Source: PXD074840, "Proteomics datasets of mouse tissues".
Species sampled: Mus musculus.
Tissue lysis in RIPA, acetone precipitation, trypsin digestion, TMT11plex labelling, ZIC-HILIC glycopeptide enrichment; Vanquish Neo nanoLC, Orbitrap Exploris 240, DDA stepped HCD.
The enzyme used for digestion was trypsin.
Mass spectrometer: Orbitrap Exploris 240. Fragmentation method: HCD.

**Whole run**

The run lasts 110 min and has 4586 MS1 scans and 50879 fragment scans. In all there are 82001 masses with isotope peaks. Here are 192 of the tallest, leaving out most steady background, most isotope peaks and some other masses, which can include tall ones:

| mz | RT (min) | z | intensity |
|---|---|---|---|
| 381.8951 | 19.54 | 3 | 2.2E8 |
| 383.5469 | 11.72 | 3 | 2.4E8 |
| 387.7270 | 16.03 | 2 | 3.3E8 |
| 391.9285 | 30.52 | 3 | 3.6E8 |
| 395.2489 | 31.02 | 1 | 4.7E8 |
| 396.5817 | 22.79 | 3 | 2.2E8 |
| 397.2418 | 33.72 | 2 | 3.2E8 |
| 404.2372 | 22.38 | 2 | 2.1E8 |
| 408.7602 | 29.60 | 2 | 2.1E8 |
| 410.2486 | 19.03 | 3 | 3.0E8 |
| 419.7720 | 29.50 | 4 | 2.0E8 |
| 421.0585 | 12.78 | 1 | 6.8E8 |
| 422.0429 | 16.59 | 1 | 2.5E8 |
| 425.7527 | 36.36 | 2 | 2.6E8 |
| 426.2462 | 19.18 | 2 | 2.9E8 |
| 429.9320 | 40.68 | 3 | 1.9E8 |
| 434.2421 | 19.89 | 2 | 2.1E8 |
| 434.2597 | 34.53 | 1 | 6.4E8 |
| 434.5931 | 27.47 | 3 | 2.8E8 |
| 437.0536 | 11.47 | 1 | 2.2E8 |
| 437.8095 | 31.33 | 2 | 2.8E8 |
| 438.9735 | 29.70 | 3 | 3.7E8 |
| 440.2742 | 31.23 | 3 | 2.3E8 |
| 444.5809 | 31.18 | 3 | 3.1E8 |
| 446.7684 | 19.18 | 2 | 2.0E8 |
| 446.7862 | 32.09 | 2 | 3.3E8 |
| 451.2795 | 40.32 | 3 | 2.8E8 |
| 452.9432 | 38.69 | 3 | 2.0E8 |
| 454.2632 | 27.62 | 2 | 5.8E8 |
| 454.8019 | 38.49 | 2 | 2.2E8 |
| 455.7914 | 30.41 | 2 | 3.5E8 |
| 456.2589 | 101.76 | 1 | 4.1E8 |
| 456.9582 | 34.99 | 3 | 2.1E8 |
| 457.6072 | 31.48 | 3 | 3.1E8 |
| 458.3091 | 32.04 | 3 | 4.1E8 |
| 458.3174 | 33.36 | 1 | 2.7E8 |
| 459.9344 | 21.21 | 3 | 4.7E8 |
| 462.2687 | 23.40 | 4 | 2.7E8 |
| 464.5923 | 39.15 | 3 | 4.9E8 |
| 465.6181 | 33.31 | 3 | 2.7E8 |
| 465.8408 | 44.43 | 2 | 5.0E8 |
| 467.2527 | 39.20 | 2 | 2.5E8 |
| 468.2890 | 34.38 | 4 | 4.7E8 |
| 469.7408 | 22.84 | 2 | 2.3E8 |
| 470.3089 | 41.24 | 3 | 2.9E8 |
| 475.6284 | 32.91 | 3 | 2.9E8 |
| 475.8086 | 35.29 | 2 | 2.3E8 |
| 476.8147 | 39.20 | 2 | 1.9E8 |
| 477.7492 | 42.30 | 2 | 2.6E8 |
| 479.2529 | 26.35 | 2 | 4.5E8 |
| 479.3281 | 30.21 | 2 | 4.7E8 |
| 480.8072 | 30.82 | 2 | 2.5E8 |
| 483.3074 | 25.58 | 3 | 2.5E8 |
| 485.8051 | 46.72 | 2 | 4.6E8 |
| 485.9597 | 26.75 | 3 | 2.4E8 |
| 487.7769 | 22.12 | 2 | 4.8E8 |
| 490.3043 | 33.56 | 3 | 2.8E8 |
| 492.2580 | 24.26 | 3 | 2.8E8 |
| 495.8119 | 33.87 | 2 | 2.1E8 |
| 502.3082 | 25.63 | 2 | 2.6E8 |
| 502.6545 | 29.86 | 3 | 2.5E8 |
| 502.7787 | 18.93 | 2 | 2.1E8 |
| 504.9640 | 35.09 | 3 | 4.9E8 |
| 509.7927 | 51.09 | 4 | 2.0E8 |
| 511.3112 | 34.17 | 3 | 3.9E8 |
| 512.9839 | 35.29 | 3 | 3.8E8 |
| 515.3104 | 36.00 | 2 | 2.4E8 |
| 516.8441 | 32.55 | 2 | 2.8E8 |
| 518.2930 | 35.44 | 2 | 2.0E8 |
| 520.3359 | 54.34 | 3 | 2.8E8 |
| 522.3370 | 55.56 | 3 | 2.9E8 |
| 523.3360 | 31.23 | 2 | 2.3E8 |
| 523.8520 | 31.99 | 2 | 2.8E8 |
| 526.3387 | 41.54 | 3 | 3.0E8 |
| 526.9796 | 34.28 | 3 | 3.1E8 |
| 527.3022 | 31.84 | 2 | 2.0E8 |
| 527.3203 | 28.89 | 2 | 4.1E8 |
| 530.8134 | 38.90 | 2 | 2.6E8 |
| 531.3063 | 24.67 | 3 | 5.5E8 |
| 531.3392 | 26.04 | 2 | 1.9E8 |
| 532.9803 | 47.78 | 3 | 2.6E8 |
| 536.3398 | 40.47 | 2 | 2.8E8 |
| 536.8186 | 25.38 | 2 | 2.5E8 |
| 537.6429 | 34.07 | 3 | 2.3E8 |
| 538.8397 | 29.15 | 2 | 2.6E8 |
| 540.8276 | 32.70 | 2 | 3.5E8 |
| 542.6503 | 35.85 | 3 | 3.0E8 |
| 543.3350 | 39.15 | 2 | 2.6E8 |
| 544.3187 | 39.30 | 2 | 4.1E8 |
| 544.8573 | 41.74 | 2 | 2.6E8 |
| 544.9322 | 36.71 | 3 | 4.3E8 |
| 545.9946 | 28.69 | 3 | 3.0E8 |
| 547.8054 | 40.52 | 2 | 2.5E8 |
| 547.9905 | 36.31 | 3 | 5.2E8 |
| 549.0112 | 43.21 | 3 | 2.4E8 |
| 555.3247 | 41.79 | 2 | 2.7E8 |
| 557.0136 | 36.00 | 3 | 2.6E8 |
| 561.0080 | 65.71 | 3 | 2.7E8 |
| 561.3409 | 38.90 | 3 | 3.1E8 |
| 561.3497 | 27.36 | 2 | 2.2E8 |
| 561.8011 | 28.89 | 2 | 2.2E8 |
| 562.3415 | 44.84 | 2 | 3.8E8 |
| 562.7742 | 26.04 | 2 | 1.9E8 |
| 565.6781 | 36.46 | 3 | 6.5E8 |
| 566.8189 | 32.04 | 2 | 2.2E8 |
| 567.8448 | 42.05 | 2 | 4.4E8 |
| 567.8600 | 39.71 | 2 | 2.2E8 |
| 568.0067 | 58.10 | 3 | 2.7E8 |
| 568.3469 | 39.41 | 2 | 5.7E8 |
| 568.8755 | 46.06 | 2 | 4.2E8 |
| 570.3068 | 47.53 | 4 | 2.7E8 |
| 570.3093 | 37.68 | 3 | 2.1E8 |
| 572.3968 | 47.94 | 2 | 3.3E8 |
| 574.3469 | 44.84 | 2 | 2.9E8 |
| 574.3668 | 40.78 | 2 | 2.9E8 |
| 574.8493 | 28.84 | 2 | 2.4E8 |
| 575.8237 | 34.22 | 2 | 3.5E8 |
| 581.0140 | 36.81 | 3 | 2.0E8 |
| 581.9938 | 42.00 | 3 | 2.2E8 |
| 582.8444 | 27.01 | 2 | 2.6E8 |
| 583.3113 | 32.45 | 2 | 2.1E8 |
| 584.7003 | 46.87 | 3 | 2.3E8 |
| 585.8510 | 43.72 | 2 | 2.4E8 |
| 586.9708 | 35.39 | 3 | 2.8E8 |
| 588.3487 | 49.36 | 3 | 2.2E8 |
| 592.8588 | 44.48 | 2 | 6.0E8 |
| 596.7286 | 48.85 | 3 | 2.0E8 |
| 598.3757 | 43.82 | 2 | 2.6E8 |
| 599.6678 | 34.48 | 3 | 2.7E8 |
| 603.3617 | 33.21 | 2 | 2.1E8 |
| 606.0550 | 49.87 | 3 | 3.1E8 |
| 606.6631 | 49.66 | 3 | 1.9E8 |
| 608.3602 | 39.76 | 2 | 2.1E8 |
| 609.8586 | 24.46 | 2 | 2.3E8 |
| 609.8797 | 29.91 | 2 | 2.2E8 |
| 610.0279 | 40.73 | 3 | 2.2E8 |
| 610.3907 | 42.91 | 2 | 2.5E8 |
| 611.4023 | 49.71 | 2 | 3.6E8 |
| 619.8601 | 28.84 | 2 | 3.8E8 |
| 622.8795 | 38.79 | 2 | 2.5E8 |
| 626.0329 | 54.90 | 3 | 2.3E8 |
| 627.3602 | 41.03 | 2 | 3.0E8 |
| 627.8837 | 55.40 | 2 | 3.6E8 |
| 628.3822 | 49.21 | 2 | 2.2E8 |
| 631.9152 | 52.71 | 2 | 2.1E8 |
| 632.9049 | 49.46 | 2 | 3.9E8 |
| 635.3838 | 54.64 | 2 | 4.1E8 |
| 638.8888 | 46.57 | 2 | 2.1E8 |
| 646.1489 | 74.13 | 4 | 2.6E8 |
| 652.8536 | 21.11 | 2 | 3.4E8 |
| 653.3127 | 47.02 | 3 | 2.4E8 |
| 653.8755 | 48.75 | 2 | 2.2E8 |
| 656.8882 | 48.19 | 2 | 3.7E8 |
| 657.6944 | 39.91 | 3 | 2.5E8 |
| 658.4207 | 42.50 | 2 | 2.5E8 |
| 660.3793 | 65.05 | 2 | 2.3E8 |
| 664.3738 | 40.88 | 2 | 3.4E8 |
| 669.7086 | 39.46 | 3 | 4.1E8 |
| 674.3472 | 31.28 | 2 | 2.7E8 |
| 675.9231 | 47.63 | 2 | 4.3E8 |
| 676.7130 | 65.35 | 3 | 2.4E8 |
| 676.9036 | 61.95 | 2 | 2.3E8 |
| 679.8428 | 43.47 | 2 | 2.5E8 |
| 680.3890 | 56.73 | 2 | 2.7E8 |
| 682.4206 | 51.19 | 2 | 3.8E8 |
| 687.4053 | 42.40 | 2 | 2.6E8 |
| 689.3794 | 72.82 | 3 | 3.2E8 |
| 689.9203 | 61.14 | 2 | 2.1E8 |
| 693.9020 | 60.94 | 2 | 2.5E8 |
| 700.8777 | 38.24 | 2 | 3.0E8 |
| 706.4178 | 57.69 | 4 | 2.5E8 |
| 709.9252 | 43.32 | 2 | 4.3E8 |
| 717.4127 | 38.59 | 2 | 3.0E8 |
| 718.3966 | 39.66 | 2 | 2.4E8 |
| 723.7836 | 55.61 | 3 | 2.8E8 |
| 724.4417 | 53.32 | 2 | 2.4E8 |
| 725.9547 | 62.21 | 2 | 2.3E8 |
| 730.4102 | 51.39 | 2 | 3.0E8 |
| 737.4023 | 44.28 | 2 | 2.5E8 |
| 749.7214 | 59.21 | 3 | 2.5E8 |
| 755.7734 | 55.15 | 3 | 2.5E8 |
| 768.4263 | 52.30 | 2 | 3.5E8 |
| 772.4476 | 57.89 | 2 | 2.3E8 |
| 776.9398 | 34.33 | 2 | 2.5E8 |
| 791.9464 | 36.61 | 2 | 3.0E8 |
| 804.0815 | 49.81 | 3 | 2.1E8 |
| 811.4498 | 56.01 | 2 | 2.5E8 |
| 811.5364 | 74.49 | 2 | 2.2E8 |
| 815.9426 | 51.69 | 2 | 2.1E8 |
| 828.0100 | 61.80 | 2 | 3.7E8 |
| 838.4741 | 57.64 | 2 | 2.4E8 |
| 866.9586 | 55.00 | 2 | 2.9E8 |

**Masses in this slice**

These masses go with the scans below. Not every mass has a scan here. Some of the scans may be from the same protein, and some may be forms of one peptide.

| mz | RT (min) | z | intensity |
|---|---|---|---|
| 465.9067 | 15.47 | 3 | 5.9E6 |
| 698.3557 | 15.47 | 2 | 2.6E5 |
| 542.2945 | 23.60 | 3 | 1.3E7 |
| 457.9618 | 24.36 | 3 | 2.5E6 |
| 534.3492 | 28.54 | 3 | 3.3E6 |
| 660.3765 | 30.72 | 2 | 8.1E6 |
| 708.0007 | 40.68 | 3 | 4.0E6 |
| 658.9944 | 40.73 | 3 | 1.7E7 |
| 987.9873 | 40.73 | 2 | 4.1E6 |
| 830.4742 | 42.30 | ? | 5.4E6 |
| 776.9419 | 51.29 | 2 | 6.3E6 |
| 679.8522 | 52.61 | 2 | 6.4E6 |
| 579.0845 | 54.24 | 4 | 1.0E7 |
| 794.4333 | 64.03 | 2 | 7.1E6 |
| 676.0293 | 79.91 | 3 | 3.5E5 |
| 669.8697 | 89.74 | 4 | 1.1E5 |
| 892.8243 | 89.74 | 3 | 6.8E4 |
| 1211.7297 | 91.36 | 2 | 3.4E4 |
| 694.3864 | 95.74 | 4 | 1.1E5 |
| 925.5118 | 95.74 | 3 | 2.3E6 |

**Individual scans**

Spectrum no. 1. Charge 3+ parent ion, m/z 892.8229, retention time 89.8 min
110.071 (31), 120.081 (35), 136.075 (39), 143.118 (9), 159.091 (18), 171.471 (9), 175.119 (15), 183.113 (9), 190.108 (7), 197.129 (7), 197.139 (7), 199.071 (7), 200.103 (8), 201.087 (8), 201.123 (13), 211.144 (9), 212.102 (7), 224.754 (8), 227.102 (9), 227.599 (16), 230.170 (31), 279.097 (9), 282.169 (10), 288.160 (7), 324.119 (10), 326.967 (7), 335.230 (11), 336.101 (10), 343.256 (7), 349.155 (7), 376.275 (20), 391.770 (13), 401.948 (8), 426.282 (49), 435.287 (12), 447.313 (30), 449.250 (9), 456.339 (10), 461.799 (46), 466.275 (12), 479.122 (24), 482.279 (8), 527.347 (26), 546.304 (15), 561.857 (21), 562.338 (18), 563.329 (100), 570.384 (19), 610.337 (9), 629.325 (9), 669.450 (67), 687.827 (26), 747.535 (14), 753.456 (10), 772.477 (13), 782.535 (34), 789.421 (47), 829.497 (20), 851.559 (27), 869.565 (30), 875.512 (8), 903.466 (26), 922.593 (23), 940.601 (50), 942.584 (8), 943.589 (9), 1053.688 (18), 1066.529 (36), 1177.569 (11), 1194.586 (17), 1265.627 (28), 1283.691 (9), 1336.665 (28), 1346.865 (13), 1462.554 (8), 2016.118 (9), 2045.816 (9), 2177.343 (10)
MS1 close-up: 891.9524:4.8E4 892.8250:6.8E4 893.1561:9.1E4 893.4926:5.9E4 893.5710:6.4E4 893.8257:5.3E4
Peaks accounted for: y_1 +R (175.119), y_4 +PPP (466.275), y_5 +P (563.329), y_5^2+ (282.169), y_7 +PE (789.421), y_8 +N (903.466), y_9 +Y (1066.529), y_10 +Q (1194.586), y_11 +A (1265.627), y_12 +A (1336.665), b_1 +[TMT6plex]-I (343.256), b_2 +L (456.339), b_4 +GG (570.384), b_5 +V (669.450), b_6 +I (782.535), b_7 +S (869.565), b_8 +A (940.601), b_9 +I (1053.688), y_4-NH3 (449.250), y_5-NH3 (546.304), y_10-NH3 (1177.569), b_7-H2O (851.559), b_8-H2O (922.593), internal-IS-H2O (183.113), internal-AQ (200.103), internal-EA (201.087), internal-IS (201.123), internal-NP (212.102), internal-PE (227.102), imm. Y (136.075), intact tag (230.170)
Plausible peptides:
1) [TMT6plex]-ILGGVISAISEAAAQYNPEPPPPR [high]
Protein: Calpain small subunit 1 (Capns1, O88456)

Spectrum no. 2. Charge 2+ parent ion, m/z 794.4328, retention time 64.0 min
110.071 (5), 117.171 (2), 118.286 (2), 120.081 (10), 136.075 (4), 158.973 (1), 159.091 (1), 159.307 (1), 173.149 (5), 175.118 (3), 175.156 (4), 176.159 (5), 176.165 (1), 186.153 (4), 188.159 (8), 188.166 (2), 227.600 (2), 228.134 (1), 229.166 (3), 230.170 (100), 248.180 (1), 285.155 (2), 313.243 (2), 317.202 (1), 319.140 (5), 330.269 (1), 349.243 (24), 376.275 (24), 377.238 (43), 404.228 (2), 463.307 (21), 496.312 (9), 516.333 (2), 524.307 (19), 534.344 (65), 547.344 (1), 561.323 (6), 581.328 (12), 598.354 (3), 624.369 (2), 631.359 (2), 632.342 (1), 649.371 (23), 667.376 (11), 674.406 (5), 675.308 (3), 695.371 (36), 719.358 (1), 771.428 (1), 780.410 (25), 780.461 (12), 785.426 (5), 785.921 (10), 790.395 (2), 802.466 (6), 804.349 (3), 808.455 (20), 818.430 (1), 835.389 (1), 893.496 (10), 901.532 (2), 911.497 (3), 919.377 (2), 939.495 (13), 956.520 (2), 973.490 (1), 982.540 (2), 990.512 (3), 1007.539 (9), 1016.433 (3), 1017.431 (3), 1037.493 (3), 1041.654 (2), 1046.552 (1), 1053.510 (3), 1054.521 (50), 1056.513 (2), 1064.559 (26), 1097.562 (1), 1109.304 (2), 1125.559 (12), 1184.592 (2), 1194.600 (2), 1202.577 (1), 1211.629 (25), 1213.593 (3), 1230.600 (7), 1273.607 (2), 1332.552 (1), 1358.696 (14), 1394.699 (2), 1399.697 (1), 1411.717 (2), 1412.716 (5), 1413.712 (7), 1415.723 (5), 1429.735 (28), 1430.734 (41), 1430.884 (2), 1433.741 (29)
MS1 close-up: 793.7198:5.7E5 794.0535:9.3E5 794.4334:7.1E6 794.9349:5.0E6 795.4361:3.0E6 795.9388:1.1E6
Peaks accounted for: y_1 +K[TMT6plex] (376.275), y_2 +S (463.307), y_3 +A (534.344), y_4 +D (649.371), y_5 +M (780.410), y_6 +L (893.496), y_7 +N (1007.539), y_8 +G (1064.559), y_9 +F (1211.629), b_1 +[TMT6plex]-F (377.238), b_2 +F (524.307), b_3 +G (581.328), b_4 +N (695.371), b_5 +L (808.455), b_6 +M (939.495), b_7 +D (1054.521), b_8 +A (1125.559), y_3-H2O (516.333), y_4-H2O (631.359), y_4-NH3 (632.342), y_7-NH3 (990.512), y_8-H2O (1046.552), b_7-NH3 (1037.493), a_1 (349.243), a_2 (496.312), a_4 (667.376), a_5 (780.461), a_6 (911.497), a_8 (1097.562), precursor-H2O^2+ (785.426), precursor-NH3^2+ (785.921), internal-NL (228.134), internal-GNL (285.155), internal-FGN (319.140), imm. F (120.081), intact tag (230.170)
Plausible peptides:
1) [TMT6plex]-FFGNLMDASK[TMT6plex] [high]
Protein: Phosphoglucomutase-1 (Pgm1, Q9D0F9)

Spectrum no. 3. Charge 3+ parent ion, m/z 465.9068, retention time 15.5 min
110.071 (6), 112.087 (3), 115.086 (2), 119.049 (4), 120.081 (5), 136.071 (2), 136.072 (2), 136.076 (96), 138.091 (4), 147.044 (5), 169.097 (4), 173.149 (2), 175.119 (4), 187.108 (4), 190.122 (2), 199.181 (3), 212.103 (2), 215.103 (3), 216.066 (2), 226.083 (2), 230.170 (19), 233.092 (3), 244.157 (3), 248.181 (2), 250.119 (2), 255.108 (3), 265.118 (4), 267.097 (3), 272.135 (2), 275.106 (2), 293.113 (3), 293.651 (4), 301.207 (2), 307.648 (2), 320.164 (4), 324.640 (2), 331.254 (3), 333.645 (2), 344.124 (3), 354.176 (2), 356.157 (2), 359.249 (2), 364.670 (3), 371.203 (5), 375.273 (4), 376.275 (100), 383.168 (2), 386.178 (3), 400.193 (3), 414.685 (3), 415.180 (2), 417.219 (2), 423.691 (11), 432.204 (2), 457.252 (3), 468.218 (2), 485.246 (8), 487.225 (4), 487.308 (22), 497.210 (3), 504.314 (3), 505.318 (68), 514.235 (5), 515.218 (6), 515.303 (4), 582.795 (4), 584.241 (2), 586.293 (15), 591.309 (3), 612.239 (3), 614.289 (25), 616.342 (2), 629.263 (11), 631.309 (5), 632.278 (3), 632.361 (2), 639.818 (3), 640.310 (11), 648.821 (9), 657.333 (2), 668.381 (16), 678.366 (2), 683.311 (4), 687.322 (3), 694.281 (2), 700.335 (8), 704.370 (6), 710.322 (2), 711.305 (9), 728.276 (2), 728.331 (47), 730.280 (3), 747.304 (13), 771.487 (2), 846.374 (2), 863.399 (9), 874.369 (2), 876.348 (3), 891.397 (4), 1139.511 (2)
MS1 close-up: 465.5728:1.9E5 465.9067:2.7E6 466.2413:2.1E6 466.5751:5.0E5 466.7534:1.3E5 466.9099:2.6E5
Peaks accounted for: y_1 +K[TMT6plex] (376.275), y_2 +E (505.318), y_3 +Y (668.381), y_7^2+ (591.309), y_8^2+ +D (648.821), b_2 +VD (215.103), b_3 +R (371.203), b_4 +N (485.246), b_5 +E (614.289), b_5^2+ (307.648), b_6 +N (728.331), b_6^2+ (364.670), b_7 +Y (891.397), y_1-NH3 (359.249), y_2-H2O (487.308), y_2-H2O^2+ (244.157), y_7-NH3^2+ (582.795), y_8-H2O^2+ (639.818), y_8-NH3^2+ (640.310), b_3-NH3 (354.176), b_4-NH3 (468.218), b_6-H2O (710.322), b_6-NH3 (711.305), b_6-NH3^2+ (356.157), b_7-NH3 (874.369), a_2 (187.108), a_4 (457.252), a_5 (586.293), a_6 (700.335), a_7 (863.399), internal-YE-CO (265.118), internal-DR (272.135), internal-YE (293.113), internal-DRN (386.178), internal-RNE (400.193), internal-RNEN (514.235), internal-DRNE (515.218), imm. R-NH3 (112.087), imm. Y (136.076), intact tag (230.170)
Plausible peptides:
1) VDRNENYEK[TMT6plex] [high]
Protein: Fatty acid-binding protein, intestinal (Fabp2, P55050)

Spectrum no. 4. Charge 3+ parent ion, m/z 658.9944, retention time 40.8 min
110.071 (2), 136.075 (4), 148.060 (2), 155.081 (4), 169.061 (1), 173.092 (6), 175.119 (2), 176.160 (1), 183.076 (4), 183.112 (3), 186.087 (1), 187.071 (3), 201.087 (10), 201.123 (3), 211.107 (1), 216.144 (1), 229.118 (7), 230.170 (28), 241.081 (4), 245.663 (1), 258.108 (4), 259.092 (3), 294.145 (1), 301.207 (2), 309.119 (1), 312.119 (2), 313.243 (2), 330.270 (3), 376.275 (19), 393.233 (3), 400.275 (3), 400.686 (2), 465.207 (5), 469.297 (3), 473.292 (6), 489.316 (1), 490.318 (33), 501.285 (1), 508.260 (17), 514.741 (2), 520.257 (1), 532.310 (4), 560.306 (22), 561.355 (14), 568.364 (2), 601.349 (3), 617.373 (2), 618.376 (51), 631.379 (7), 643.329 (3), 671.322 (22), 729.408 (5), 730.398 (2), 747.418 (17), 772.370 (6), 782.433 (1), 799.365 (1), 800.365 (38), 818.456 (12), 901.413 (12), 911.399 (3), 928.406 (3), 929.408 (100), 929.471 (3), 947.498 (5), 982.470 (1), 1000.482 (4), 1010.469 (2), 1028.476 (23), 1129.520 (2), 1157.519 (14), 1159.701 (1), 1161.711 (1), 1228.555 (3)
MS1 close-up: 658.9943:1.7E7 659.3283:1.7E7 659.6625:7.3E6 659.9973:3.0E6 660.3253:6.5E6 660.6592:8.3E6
Peaks accounted for: y_1 +K[TMT6plex] (376.275), y_2 +N (490.318), y_2^2+ (245.663), y_3 +A (561.355), y_4 +G (618.376), y_5 +E (747.418), y_6 +A (818.456), y_7 +E (947.498), b_1 +[TMT6plex]-Y (393.233), b_2 +D (508.260), b_3 +Y (671.322), b_4 +E (800.365), b_5 +E (929.408), b_6 +V (1028.476), b_7 +E (1157.519), b_8 +A (1228.555), y_2-NH3 (473.292), y_4-NH3 (601.349), y_5-H2O (729.408), y_5-NH3 (730.398), b_5-H2O (911.399), b_6-H2O (1010.469), a_3 (643.329), a_4 (772.370), a_5 (901.413), a_6 (1000.482), a_7 (1129.520), internal-EG-H2O (169.061), internal-EA-CO (173.092), internal-EA-H2O (183.076), internal-AN (186.087), internal-EG (187.071), internal-EA (201.087), internal-EV-CO (201.123), internal-EV-H2O (211.107), internal-EV (229.118), internal-EE-H2O (241.081), internal-AEG (258.108), internal-EE (259.092), imm. Y (136.075), intact tag (230.170)
Plausible peptides:
1) [TMT6plex]-YDYEEVEAEGANK[TMT6plex] [high]
Protein: Phosphoglucomutase-1 (Pgm1, Q9D0F9)

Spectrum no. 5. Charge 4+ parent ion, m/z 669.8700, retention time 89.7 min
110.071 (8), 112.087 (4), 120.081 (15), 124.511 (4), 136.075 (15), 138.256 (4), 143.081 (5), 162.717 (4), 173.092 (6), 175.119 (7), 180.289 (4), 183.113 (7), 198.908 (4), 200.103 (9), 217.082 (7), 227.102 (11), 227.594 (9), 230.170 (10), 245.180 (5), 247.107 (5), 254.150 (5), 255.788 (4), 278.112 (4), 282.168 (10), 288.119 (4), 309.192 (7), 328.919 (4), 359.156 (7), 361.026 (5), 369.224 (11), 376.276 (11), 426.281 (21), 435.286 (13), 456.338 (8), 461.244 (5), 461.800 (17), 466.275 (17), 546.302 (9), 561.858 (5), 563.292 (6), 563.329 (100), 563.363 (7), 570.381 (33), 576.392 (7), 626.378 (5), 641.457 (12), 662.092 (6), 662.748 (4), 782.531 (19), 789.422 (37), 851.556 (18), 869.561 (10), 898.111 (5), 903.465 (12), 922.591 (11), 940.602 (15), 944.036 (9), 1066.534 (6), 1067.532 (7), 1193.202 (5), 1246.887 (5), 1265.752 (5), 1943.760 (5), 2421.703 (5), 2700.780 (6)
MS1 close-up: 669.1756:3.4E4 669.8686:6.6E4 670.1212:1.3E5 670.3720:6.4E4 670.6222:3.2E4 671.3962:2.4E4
Same neutral mass as scan 1, at another charge and at about the same time. The peaks in common include that scan's b_8, y_1, y_4, y_5, y_5^2+, y_7, y_8 and y_9.
Peaks accounted for: y_1 +R (175.119), y_3 +PP (369.224), y_4 +P (466.275), y_5 +P (563.329), y_5^2+ (282.168), y_7 +PE (789.422), y_8 +N (903.465), y_9 +Y (1066.534), b_2 +[TMT6plex]-IL (456.338), b_4 +GG (570.381), b_6 +VI (782.531), b_7 +S (869.561), b_8 +A (940.602), y_5-NH3 (546.302), b_7-H2O (851.556), b_8-H2O (922.591), internal-AA (143.081), internal-AQ (200.103), internal-SE (217.082), internal-PE (227.102), internal-YN (278.112), internal-SEA (288.119), internal-SEAA (359.156), imm. R-NH3 (112.087), imm. Y (136.075), intact tag (230.170), y_9 iso1 (1067.532)
Plausible peptides:
1) [TMT6plex]-ILGGVISAISEAAAQYNPEPPPPR [high]
Protein: Calpain small subunit 1 (Capns1, O88456)

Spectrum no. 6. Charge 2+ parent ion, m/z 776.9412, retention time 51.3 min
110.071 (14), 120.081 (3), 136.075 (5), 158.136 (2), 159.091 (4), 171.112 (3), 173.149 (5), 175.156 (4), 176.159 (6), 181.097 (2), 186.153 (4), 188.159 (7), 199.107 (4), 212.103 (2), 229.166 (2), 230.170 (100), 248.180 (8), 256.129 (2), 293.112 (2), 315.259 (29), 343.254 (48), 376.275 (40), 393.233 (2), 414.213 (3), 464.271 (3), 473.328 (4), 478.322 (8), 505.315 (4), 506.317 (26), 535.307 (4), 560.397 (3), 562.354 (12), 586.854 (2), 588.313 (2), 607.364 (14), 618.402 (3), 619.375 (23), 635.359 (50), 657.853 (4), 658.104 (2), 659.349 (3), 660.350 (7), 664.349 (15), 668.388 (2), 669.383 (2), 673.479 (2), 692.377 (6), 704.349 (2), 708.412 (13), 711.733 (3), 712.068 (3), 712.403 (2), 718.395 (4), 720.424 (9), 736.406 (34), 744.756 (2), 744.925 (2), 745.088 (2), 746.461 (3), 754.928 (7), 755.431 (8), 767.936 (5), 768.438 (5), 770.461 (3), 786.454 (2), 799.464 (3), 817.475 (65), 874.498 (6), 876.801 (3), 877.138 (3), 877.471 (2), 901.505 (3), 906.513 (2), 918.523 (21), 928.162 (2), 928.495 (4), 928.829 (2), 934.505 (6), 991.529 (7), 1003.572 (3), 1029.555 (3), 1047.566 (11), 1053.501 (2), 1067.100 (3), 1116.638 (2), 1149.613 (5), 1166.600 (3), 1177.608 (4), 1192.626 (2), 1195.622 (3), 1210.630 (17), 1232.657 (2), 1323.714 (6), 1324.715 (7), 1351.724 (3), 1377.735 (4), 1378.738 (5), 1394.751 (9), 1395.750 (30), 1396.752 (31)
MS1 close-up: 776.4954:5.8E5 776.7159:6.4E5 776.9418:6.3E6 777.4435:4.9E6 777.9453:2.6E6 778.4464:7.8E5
Peaks accounted for: y_1 +K[TMT6plex] (376.275), y_2 +W (562.354), y_3 +G (619.375), y_4 +T (720.424), y_5 +P (817.475), y_6 +T (918.523), y_7 +E (1047.566), y_8 +Y (1210.630), b_1 +[TMT6plex]-L (343.254), b_2 +Y (506.317), b_3 +E (635.359), b_4 +T (736.406), b_6 +PT (934.505), b_7 +G (991.529), b_8 +W (1177.608), y_5-H2O (799.464), y_6-NH3 (901.505), y_7-H2O (1029.555), y_8-H2O (1192.626), b_4-H2O (718.395), a_1 (315.259), a_2 (478.322), a_3 (607.364), a_4 (708.412), a_6 (906.513), a_8 (1149.613), precursor-H2O^2+ (767.936), internal-TP-CO (171.112), internal-TP-H2O (181.097), internal-TP (199.107), internal-PTG (256.129), internal-YE (293.112), imm. Y (136.075), imm. W (159.091), intact tag (230.170), precursor-H2O^2+ iso1 (768.438)
Plausible peptides:
1) [TMT6plex]-LYETPTGWK[TMT6plex] [high]
Protein: Phosphoglucomutase-1 (Pgm1, Q9D0F9)

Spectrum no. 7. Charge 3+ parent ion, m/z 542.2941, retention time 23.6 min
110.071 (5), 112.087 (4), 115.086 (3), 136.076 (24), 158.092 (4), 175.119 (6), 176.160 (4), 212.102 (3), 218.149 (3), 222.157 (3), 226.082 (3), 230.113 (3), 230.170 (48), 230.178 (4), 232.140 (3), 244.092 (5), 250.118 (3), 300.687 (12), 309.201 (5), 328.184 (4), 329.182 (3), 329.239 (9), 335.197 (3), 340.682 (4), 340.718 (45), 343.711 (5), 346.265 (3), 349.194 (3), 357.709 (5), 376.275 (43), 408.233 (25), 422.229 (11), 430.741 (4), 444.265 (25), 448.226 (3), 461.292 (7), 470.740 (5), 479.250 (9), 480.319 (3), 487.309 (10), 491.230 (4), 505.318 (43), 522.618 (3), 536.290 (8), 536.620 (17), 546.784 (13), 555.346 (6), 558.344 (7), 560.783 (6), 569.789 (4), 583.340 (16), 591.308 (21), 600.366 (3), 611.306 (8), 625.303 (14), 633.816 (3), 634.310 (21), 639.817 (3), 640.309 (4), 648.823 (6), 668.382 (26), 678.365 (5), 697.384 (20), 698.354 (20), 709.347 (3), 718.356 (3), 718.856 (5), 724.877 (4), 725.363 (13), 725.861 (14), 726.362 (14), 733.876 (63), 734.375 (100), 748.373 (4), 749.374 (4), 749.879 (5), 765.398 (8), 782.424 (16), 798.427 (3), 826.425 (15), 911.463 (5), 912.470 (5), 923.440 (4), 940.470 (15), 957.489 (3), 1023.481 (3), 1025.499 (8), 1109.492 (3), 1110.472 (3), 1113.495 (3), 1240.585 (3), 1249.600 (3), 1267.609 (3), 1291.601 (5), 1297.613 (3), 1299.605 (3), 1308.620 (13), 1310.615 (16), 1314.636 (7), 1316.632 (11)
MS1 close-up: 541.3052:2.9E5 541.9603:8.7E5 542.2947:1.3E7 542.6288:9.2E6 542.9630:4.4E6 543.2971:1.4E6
Compared with scan 3, this peptide measures about 229.16 Da heavier. The peaks in common include scan 3's y_1, y_2, y_3, y_7^2+ and y_8^2+. Moved by the same mass, divided by the ion's charge: that scan's b_2 to 444.265, b_3 to 600.366, b_5^2+ to 422.229, b_6 to 957.489, b_6^2+ to 479.250.
Peaks accounted for: y_1 +K[TMT6plex] (376.275), y_2 +E (505.318), y_3 +Y (668.382), y_4 +N (782.424), y_5 +E (911.463), y_7^2+ +RN (591.308), y_8^2+ +D (648.823), b_1 +[TMT6plex]-V (329.239), b_2 +D (444.265), b_3 +R (600.366), b_3^2+ (300.687), b_4^2+ +N (357.709), b_5^2+ +E (422.229), b_6 +N (957.489), b_6^2+ (479.250), b_7^2+ +Y (560.783), b_8 +E (1249.600), b_8^2+ (625.303), y_2-H2O (487.309), y_4-NH3 (765.398), y_8-H2O^2+ (639.817), y_8-NH3^2+ (640.309), b_3-NH3 (583.340), b_4-NH3 (697.384), b_4-NH3^2+ (349.194), b_5-NH3 (826.425), b_6-NH3 (940.470), b_6-NH3^2+ (470.740), precursor-H2O^3+ (536.290), precursor-NH3^3+ (536.620), imm. R-NH3 (112.087), imm. Y (136.076), intact tag (230.170), y_5 iso1 (912.470)
Plausible peptides:
1) [TMT6plex]-VDRNENYEK[TMT6plex] [high]
Protein: Fatty acid-binding protein, intestinal (Fabp2, P55050)

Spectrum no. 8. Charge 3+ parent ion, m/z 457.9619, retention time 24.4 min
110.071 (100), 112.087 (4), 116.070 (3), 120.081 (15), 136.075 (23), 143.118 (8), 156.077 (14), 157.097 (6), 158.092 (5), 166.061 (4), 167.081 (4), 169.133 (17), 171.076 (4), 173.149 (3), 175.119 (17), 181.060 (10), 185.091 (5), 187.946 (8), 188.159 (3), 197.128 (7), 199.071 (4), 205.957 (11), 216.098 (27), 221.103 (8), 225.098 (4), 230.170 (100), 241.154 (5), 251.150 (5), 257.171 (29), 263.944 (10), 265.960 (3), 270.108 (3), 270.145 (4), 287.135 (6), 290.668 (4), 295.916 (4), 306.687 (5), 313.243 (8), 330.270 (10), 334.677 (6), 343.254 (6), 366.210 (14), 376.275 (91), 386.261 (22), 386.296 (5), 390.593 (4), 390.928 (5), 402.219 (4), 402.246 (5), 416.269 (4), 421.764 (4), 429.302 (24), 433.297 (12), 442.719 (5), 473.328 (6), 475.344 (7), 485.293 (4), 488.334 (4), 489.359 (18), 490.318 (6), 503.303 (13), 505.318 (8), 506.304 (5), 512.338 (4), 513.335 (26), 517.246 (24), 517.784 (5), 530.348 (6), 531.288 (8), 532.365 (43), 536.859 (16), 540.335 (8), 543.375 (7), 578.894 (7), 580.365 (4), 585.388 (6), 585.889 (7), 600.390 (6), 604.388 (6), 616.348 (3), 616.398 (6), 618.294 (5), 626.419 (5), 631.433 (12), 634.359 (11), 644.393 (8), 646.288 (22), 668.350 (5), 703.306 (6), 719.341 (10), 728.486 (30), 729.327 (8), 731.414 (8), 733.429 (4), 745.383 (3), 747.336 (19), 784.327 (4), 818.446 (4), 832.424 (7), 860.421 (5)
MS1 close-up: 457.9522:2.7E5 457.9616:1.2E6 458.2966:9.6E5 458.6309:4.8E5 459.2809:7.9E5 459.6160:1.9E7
Peaks accounted for: y_1 +K[TMT6plex] (376.275), y_2 +V (475.344), y_3 +G (532.365), y_4 +V (631.433), y_5 +P (728.486), y_6^2+ +K[TMT6plex] (543.375), y_7^2+ +A (578.894), b_2 +SQ (216.098), b_3 +A (287.135), b_4 +K[TMT6plex] (644.393), b_2-NH3 (199.071), b_3-NH3 (270.108), a_4 (616.398), intact tag (230.170)
Plausible peptides:
1) SQAK[TMT6plex]PVGVK[TMT6plex] [high]
Protein: Activator of 90 kDa heat shock protein ATPase homolog 1 (Ahsa1, Q8BK64)

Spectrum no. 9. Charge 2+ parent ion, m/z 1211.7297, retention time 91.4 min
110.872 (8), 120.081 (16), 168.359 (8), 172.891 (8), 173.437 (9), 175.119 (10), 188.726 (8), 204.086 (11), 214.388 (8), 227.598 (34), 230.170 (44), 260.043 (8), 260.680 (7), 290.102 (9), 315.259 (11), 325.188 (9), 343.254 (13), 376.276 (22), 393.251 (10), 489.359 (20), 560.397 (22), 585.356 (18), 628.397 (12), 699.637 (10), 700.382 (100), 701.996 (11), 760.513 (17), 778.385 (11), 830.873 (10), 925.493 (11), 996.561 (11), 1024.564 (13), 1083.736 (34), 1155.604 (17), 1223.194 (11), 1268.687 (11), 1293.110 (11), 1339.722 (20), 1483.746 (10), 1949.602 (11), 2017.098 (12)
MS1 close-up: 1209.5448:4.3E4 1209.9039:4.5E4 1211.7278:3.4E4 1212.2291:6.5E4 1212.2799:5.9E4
Peaks accounted for: y_1 +K[TMT6plex] (376.276), y_2 +L (489.359), y_3 +A (560.397), y_5 +SI (760.513), y_8 +PLI (1083.736), b_1 +[TMT6plex]-I (343.254), b_3 +NQ (585.356), b_4 +D (700.382), b_6 +PQ (925.493), b_7 +V (1024.564), b_8 +M (1155.604), b_9 +L (1268.687), b_10 +A (1339.722), a_1 (315.259), a_7 (996.561), internal-PQV (325.188), intact tag (230.170)
Plausible peptides:
1) [TMT6plex]-INQDPQVMLAPLISIALK[TMT6plex] [high]
Protein: Phosphoglucomutase-1 (Pgm1, Q9D0F9)

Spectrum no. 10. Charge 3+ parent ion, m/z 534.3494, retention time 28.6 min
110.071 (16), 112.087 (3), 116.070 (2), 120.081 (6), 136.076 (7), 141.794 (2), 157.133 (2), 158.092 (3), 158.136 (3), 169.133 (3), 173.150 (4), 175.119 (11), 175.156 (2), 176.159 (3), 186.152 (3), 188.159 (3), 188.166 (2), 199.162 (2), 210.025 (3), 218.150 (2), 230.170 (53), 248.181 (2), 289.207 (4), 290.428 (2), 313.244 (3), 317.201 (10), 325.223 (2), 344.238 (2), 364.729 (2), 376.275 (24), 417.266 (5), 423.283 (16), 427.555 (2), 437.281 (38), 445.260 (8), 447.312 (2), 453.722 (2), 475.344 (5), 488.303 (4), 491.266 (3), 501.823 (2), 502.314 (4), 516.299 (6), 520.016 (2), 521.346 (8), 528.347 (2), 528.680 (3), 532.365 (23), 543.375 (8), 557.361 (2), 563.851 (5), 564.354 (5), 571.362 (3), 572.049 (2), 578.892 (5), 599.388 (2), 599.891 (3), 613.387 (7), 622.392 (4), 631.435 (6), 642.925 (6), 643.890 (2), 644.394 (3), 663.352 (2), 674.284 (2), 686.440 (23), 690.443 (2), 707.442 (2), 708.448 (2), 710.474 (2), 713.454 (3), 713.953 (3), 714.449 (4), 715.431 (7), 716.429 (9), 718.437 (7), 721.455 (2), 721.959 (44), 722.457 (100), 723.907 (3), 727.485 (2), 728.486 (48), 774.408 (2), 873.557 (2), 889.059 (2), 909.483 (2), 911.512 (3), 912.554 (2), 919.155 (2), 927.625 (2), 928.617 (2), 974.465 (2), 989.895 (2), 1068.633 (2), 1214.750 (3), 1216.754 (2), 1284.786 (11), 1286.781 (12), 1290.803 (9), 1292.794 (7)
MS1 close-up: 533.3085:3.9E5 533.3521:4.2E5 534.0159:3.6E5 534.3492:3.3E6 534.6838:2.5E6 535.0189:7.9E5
Against scan 8, the neutral mass is about 229.16 Da heavier. Recurring here: that scan's y_1, y_2, y_3, y_4, y_5, y_6^2+ and y_7^2+. Moved by the same mass: that scan's b_2 to 445.260, b_3 to 516.299, b_4 to 873.557.
Peaks accounted for: y_1 +K[TMT6plex] (376.275), y_2 +V (475.344), y_3 +G (532.365), y_4 +V (631.435), y_5 +P (728.486), y_6^2+ +K[TMT6plex] (543.375), y_7^2+ +A (578.892), y_8^2+ +Q (642.925), b_1 +[TMT6plex]-S (317.201), b_2 +Q (445.260), b_3 +A (516.299), b_4 +K[TMT6plex] (873.557), b_4^2+ (437.281), b_7^2+ +PVG (563.851), b_8^2+ +V (613.387), a_1 (289.207), a_2 (417.266), a_3 (488.303), precursor-H2O^3+ (528.347), internal-QAK[TMT6plex] (557.361), intact tag (230.170), precursor-H2O^3+ iso1 (528.680), b_7^2+ iso1 (564.354)
Plausible peptides:
1) [TMT6plex]-SQAK[TMT6plex]PVGVK[TMT6plex] [high]
Protein: Activator of 90 kDa heat shock protein ATPase homolog 1 (Ahsa1, Q8BK64)

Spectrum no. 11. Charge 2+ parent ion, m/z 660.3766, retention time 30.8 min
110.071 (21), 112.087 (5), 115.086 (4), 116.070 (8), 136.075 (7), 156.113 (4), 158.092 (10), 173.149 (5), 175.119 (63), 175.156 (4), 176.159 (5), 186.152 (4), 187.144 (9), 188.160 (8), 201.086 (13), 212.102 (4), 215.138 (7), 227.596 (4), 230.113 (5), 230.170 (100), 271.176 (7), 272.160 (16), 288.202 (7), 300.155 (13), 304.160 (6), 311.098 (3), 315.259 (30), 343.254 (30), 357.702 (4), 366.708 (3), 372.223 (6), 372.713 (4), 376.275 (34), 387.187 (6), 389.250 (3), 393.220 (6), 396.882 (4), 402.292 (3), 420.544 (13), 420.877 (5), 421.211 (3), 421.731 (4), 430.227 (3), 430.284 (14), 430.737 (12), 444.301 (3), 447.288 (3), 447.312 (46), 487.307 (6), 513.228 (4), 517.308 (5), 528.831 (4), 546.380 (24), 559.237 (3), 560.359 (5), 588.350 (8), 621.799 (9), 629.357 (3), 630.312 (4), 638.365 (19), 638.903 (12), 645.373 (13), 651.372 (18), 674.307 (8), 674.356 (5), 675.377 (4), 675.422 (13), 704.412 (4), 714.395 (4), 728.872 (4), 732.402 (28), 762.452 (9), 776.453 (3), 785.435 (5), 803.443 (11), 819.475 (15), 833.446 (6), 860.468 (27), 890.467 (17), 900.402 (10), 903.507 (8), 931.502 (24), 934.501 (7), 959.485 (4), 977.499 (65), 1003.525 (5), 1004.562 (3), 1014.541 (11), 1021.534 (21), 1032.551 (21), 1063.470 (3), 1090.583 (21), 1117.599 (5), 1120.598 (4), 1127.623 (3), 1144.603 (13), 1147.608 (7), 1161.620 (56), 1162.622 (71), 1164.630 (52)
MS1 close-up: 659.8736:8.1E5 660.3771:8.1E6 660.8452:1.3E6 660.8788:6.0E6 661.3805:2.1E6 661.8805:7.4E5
Peaks accounted for: y_1 +R (175.119), y_2 +I (288.202), y_3 +T (389.250), y_5 +GA (517.308), y_7 +SA (675.377), y_9 +TG (833.446), y_10 +G (890.467), y_11 +S (977.499), b_1 +[TMT6plex]-L (343.254), b_2 +S (430.284), b_3 +G (487.307), b_4 +T (588.350), b_5 +G (645.373), b_6 +S (732.402), b_7 +A (803.443), b_8 +G (860.468), b_9 +A (931.502), b_10 +T (1032.551), y_1-NH3 (158.092), y_2-NH3 (271.176), y_3-NH3 (372.223), y_11-H2O (959.485), b_6-H2O (714.395), b_7-H2O (785.435), b_10-H2O (1014.541), b_11-H2O (1127.623), a_1 (315.259), a_2 (402.292), a_4 (560.359), a_6 (704.412), a_9 (903.507), precursor-H2O^2+ (651.372), internal-GAT-H2O (212.102), internal-GAT (230.113), imm. R-NH3 (112.087), intact tag (230.170)
Plausible peptides:
1) [TMT6plex]-LSGTGSAGATIR [high]
Protein: Phosphoglucomutase-1 (Pgm1, Q9D0F9)

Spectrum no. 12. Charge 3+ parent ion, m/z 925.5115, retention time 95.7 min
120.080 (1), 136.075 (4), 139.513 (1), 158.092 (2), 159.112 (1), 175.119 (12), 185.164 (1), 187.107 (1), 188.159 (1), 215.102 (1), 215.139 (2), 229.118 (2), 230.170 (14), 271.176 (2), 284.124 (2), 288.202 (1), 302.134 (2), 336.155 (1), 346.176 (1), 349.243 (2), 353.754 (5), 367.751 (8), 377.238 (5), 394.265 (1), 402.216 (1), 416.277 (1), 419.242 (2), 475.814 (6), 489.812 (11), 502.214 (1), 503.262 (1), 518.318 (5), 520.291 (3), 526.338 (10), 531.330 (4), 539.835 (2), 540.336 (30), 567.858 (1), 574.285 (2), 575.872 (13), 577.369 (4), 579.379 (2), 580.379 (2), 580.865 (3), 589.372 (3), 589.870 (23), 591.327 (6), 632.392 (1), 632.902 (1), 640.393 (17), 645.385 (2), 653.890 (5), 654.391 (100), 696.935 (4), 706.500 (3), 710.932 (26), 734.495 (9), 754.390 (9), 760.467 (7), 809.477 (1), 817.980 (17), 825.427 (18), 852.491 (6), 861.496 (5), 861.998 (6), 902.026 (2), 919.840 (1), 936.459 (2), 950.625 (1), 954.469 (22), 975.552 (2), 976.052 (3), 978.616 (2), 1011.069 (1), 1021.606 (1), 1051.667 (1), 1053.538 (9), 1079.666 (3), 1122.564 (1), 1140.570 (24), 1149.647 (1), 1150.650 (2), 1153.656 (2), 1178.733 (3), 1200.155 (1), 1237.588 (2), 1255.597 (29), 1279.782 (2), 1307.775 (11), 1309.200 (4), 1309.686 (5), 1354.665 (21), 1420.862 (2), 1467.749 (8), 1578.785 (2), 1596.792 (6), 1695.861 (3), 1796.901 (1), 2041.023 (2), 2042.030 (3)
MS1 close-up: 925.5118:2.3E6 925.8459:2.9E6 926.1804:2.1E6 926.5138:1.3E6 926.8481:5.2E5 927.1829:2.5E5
Peaks accounted for: y_1 +R (175.119), y_2 +L (288.202), y_3 +M (419.242), y_4 +T (520.291), y_5 +A (591.327), y_6 +Y (754.390), y_7 +A (825.427), y_8 +E (954.469), y_9 +V (1053.538), y_10 +S (1140.570), y_11 +D (1255.597), y_12 +V (1354.665), y_13 +I (1467.749), y_14 +E (1596.792), y_15 +V (1695.861), y_16 +T (1796.901), y_18 +PF (2041.023), b_1 +[TMT6plex]-F (377.238), b_2 +K[TMT6plex] (734.495), b_2^2+ (367.751), b_3^2+ +P (416.277), b_4 +F (978.616), b_4^2+ (489.812), b_5 +T (1079.666), b_5^2+ (540.336), b_6 +V (1178.733), b_6^2+ (589.870), b_7 +E (1307.775), b_7^2+ (654.391), b_8 +I (1420.862), b_8^2+ (710.932), b_9^2+ +V (760.467), b_10^2+ +D (817.980), b_11^2+ +S (861.496), b_13^2+ +VE (975.552), b_14^2+ +A (1011.069), y_1-NH3 (158.092), y_2-NH3 (271.176), y_3-NH3 (402.216), y_4-NH3 (503.262), y_8-H2O (936.459), y_10-H2O (1122.564), y_11-H2O (1237.588), y_14-H2O (1578.785), b_5-H2O^2+ (531.330), b_6-H2O^2+ (580.865), b_7-H2O^2+ (645.385), b_11-H2O^2+ (852.491), b_12-H2O^2+ (902.026), a_1 (349.243), a_2 (706.500), a_4 (950.625), a_5 (1051.667), a_7 (1279.782), precursor-NH3^3+ (919.840), internal-SV-CO (159.112), internal-SV (187.107), internal-VD (215.102), internal-VE (229.118), internal-VDS-H2O (284.124), internal-VDS (302.134), internal-YAT (336.155), internal-PFT (346.176), internal-PFTVE (574.285), imm. F (120.080), imm. Y (136.075), intact tag (230.170), b_11^2+ iso1 (861.998), b_13^2+ iso1 (976.052), y_18 iso1 (2042.030)
Plausible peptides:
1) [TMT6plex]-FK[TMT6plex]PFTVEIVDSVEAYATMLR [high]
Protein: Phosphoglucomutase-1 (Pgm1, Q9D0F9)

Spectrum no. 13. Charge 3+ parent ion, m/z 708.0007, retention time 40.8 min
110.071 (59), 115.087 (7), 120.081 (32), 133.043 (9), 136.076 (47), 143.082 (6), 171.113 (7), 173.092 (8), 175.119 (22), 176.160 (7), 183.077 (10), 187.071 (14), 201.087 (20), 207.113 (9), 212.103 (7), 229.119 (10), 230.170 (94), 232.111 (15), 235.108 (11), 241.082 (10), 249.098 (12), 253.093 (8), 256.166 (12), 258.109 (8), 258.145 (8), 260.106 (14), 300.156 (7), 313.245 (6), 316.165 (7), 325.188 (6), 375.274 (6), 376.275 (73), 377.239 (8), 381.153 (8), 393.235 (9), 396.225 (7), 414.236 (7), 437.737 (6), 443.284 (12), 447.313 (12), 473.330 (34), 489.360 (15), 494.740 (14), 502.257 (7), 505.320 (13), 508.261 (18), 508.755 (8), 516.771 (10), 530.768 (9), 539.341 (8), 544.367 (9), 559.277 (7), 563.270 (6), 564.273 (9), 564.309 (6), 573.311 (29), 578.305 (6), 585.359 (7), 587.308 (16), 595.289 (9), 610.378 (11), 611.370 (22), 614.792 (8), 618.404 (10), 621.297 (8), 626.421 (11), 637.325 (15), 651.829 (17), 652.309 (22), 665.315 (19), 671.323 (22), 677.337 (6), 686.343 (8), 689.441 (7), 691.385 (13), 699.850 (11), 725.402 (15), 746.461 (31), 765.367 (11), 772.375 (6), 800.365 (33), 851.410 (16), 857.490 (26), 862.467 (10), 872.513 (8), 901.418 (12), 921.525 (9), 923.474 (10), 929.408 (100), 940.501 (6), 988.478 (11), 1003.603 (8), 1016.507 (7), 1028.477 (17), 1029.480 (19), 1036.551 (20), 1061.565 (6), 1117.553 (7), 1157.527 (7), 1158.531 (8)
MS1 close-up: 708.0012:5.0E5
Compared with scan 4, the neutral mass is about 147.02 Da heavier. Shared peaks include that scan's b_1, b_2, b_3, b_4, b_5, b_6 and b_7.
Peaks accounted for: b_1 +[TMT6plex]-Y (393.235), b_2 +D (508.261), b_3 +Y (671.323), b_4 +E (800.365), b_5 +E (929.408), b_6 +V (1028.477), b_7 +E (1157.527), a_4 (772.375), a_5 (901.418), imm. Y (136.076), intact tag (230.170), b_6 iso1 (1029.480), b_7 iso1 (1158.531)
Plausible peptides:
1) [TMT6plex]-YDYEEVEAEGANK[TMT6plex]M[Oxidation] [fairly high]
Protein: Phosphoglucomutase-1 (Pgm1, Q9D0F9)

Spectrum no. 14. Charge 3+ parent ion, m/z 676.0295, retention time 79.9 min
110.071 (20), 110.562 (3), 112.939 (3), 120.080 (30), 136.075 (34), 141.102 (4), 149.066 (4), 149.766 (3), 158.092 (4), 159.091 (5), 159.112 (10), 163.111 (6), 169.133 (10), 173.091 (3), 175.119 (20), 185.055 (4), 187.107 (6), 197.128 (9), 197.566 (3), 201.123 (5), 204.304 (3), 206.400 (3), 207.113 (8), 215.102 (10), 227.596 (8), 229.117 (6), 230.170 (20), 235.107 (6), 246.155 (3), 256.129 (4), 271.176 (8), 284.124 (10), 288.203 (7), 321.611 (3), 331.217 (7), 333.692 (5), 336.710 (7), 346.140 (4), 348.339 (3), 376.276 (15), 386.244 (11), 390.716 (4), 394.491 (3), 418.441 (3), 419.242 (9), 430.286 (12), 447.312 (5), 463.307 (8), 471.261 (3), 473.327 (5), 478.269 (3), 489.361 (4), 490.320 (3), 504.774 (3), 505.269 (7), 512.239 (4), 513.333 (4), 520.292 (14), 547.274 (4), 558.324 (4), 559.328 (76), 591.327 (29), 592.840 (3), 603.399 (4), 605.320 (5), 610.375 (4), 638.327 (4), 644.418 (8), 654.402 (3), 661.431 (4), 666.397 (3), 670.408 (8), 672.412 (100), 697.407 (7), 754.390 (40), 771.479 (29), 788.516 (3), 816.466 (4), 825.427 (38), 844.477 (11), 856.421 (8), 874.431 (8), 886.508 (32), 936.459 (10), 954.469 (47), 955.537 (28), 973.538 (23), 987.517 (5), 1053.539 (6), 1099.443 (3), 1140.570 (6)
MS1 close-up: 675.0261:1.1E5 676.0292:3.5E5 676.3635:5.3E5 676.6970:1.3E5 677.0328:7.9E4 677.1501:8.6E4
Against scan 12, the neutral mass is about 748.45 Da lighter. The peaks in common include that scan's y_3, y_4, y_5, y_6, y_7, y_8, y_9 and y_10. Shifted by that mass: that scan's b_5 to 331.217 (b_1 here), b_6 to 430.286 (b_2 here), b_7 to 559.328 (b_3 here), b_8 to 672.412 (b_4 here).
Peaks accounted for: y_1 +R (175.119), y_2 +L (288.203), y_3 +M (419.242), y_4 +T (520.292), y_5 +A (591.327), y_6 +Y (754.390), y_7 +A (825.427), y_8 +E (954.469), y_9 +V (1053.539), y_10 +S (1140.570), b_1 +[TMT6plex]-T (331.217), b_2 +V (430.286), b_3 +E (559.328), b_4 +I (672.412), b_5 +V (771.479), b_6 +D (886.508), b_7 +S (973.538), y_1-NH3 (158.092), y_2-NH3 (271.176), y_8-H2O (936.459), b_4-H2O (654.402), a_4 (644.418), internal-SV-CO (159.112), internal-AT (173.091), internal-SV (187.107), internal-VE-CO (201.123), internal-AY-CO (207.113), internal-VD (215.102), internal-VE (229.117), internal-AY (235.107), imm. Y (136.075), intact tag (230.170)
Plausible peptides:
1) [TMT6plex]-TVEIVDSVEAYATMLR [high]
Protein: Phosphoglucomutase-1 (Pgm1, Q9D0F9)

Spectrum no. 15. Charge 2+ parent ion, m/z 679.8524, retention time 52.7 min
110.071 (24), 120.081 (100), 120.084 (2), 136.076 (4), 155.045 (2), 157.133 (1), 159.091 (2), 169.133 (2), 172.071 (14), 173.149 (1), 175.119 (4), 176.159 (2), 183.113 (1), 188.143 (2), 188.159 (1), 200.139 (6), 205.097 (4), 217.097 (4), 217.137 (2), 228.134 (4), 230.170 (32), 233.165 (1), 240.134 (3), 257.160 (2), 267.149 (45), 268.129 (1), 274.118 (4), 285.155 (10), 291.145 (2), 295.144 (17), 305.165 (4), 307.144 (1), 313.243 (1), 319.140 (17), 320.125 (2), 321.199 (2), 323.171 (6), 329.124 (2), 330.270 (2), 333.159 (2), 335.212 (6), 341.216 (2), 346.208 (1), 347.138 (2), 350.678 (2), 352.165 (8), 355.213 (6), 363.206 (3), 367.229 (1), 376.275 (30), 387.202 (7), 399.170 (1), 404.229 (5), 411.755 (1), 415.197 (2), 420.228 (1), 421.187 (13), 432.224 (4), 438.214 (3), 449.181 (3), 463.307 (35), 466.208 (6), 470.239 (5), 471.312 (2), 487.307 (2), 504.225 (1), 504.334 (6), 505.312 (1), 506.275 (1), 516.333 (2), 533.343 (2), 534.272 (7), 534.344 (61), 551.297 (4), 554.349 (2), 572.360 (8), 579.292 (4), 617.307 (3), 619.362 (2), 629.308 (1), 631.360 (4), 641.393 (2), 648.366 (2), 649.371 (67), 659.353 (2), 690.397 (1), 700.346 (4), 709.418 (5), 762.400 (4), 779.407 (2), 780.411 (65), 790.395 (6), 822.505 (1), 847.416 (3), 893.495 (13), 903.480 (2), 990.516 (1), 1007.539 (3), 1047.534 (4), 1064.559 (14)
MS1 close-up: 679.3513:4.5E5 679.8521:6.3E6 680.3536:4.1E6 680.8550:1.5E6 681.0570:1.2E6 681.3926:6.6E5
Compared with scan 2, the neutral mass is about 229.16 Da lighter. Recurring here: scan 2's y_1, y_2, y_3, y_4, y_5, y_6, y_7 and y_8. Moved by the same mass: scan 2's b_2 to 295.144, b_3 to 352.165, b_4 to 466.208, b_5 to 579.292.
Peaks accounted for: y_1 +K[TMT6plex] (376.275), y_2 +S (463.307), y_3 +A (534.344), y_4 +D (649.371), y_5 +M (780.411), y_6 +L (893.495), y_7 +N (1007.539), y_8 +G (1064.559), b_2 +FF (295.144), b_3 +G (352.165), b_4 +N (466.208), b_5 +L (579.292), y_3-H2O (516.333), y_4-H2O (631.360), y_5-H2O (762.400), y_7-NH3 (990.516), y_8-NH3 (1047.534), b_4-NH3 (449.181), a_2 (267.149), a_4 (438.214), a_5 (551.297), internal-GN (172.071), internal-NL-CO (200.139), internal-FG (205.097), internal-NL (228.134), internal-GNL (285.155), internal-FGN (319.140), internal-FGNL (432.224), imm. F (120.081), intact tag (230.170)
Plausible peptides:
1) FFGNLMDASK[TMT6plex] [high]
Protein: Phosphoglucomutase-1 (Pgm1, Q9D0F9)

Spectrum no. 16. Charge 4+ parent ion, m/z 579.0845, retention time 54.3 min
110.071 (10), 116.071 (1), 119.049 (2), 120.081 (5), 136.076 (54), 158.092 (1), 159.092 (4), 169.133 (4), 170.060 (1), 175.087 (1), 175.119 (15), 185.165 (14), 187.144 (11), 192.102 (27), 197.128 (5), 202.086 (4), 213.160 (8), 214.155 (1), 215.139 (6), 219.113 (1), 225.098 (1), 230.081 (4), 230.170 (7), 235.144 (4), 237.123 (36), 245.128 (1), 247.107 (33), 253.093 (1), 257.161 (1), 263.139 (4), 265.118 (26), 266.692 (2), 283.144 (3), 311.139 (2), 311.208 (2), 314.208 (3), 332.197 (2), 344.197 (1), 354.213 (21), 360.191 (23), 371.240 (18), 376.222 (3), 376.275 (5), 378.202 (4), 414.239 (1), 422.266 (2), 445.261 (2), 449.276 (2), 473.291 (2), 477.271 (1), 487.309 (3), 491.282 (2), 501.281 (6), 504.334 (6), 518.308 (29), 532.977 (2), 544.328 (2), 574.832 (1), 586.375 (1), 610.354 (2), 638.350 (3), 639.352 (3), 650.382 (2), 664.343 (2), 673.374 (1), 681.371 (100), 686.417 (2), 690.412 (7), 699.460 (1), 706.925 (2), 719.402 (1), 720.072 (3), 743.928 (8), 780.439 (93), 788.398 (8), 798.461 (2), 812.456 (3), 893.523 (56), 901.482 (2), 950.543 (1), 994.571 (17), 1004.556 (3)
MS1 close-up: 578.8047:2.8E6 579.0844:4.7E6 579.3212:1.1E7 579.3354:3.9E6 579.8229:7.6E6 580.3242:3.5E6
Peaks accounted for: y_1 +K[TMT6plex] (376.275), y_2 +Q (504.334), y_3 +W (690.412), y_4^2+ +H (414.239), y_6^2+ +K[TMT6plex]D (650.382), y_7^2+ +L (706.925), b_2 +[TMT6plex]-QS (445.261), b_3 +V (544.328), b_4 +E (673.374), b_5 +D (788.398), b_6 +I (901.482), b_8^2+ +LK[TMT6plex] (686.417), b_9^2+ +D (743.928), b_10^2+ +H (812.456), y_2-NH3 (487.309), precursor-NH3^4+ (574.832), imm. H (110.071), imm. W (159.092), intact tag (230.170)
Plausible peptides:
1) [TMT6plex]-QSVEDILK[TMT6plex]DHWQK[TMT6plex] [fairly high]
Protein: Phosphoglucomutase-1 (Pgm1, Q9D0F9)

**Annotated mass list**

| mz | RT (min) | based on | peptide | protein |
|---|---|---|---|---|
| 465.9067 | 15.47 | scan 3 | VDRNENYEK[TMT6plex] | Fabp2 |
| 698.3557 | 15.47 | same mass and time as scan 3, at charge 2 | VDRNENYEK[TMT6plex] | Fabp2 |
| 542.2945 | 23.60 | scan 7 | [TMT6plex]-VDRNENYEK[TMT6plex] | Fabp2 |
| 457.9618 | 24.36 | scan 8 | SQAK[TMT6plex]PVGVK[TMT6plex] | Ahsa1 |
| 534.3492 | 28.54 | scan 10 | [TMT6plex]-SQAK[TMT6plex]PVGVK[TMT6plex] | Ahsa1 |
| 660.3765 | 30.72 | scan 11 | [TMT6plex]-LSGTGSAGATIR | Pgm1 |
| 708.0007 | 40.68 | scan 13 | [TMT6plex]-YDYEEVEAEGANK[TMT6plex]M[Oxidation] | Pgm1 |
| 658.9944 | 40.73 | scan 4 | [TMT6plex]-YDYEEVEAEGANK[TMT6plex] | Pgm1 |
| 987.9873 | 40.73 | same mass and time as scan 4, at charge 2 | [TMT6plex]-YDYEEVEAEGANK[TMT6plex] | Pgm1 |
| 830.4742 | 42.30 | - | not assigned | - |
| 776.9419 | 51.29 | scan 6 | [TMT6plex]-LYETPTGWK[TMT6plex] | Pgm1 |
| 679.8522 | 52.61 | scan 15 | FFGNLMDASK[TMT6plex] | Pgm1 |
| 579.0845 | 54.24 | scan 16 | [TMT6plex]-QSVEDILK[TMT6plex]DHWQK[TMT6plex] | Pgm1 |
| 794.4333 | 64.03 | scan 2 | [TMT6plex]-FFGNLMDASK[TMT6plex] | Pgm1 |
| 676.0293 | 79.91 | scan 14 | [TMT6plex]-TVEIVDSVEAYATMLR | Pgm1 |
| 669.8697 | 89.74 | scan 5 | [TMT6plex]-ILGGVISAISEAAAQYNPEPPPPR | Capns1 |
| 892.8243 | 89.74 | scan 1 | [TMT6plex]-ILGGVISAISEAAAQYNPEPPPPR | Capns1 |
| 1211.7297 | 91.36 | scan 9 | [TMT6plex]-INQDPQVMLAPLISIALK[TMT6plex] | Pgm1 |
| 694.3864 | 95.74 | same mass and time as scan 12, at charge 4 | [TMT6plex]-FK[TMT6plex]PFTVEIVDSVEAYATMLR | Pgm1 |
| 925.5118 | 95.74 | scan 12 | [TMT6plex]-FK[TMT6plex]PFTVEIVDSVEAYATMLR | Pgm1 |

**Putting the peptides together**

- Scans 2, 4, 6, 9, 11, 12, 13, 14, 15 and 16: 9 peptides of Phosphoglucomutase-1 (Pgm1, Q9D0F9). These scans cover residues 181-200, 352-370, 407-419, 428-441, 504-515 and 528-545 of its 562 residues.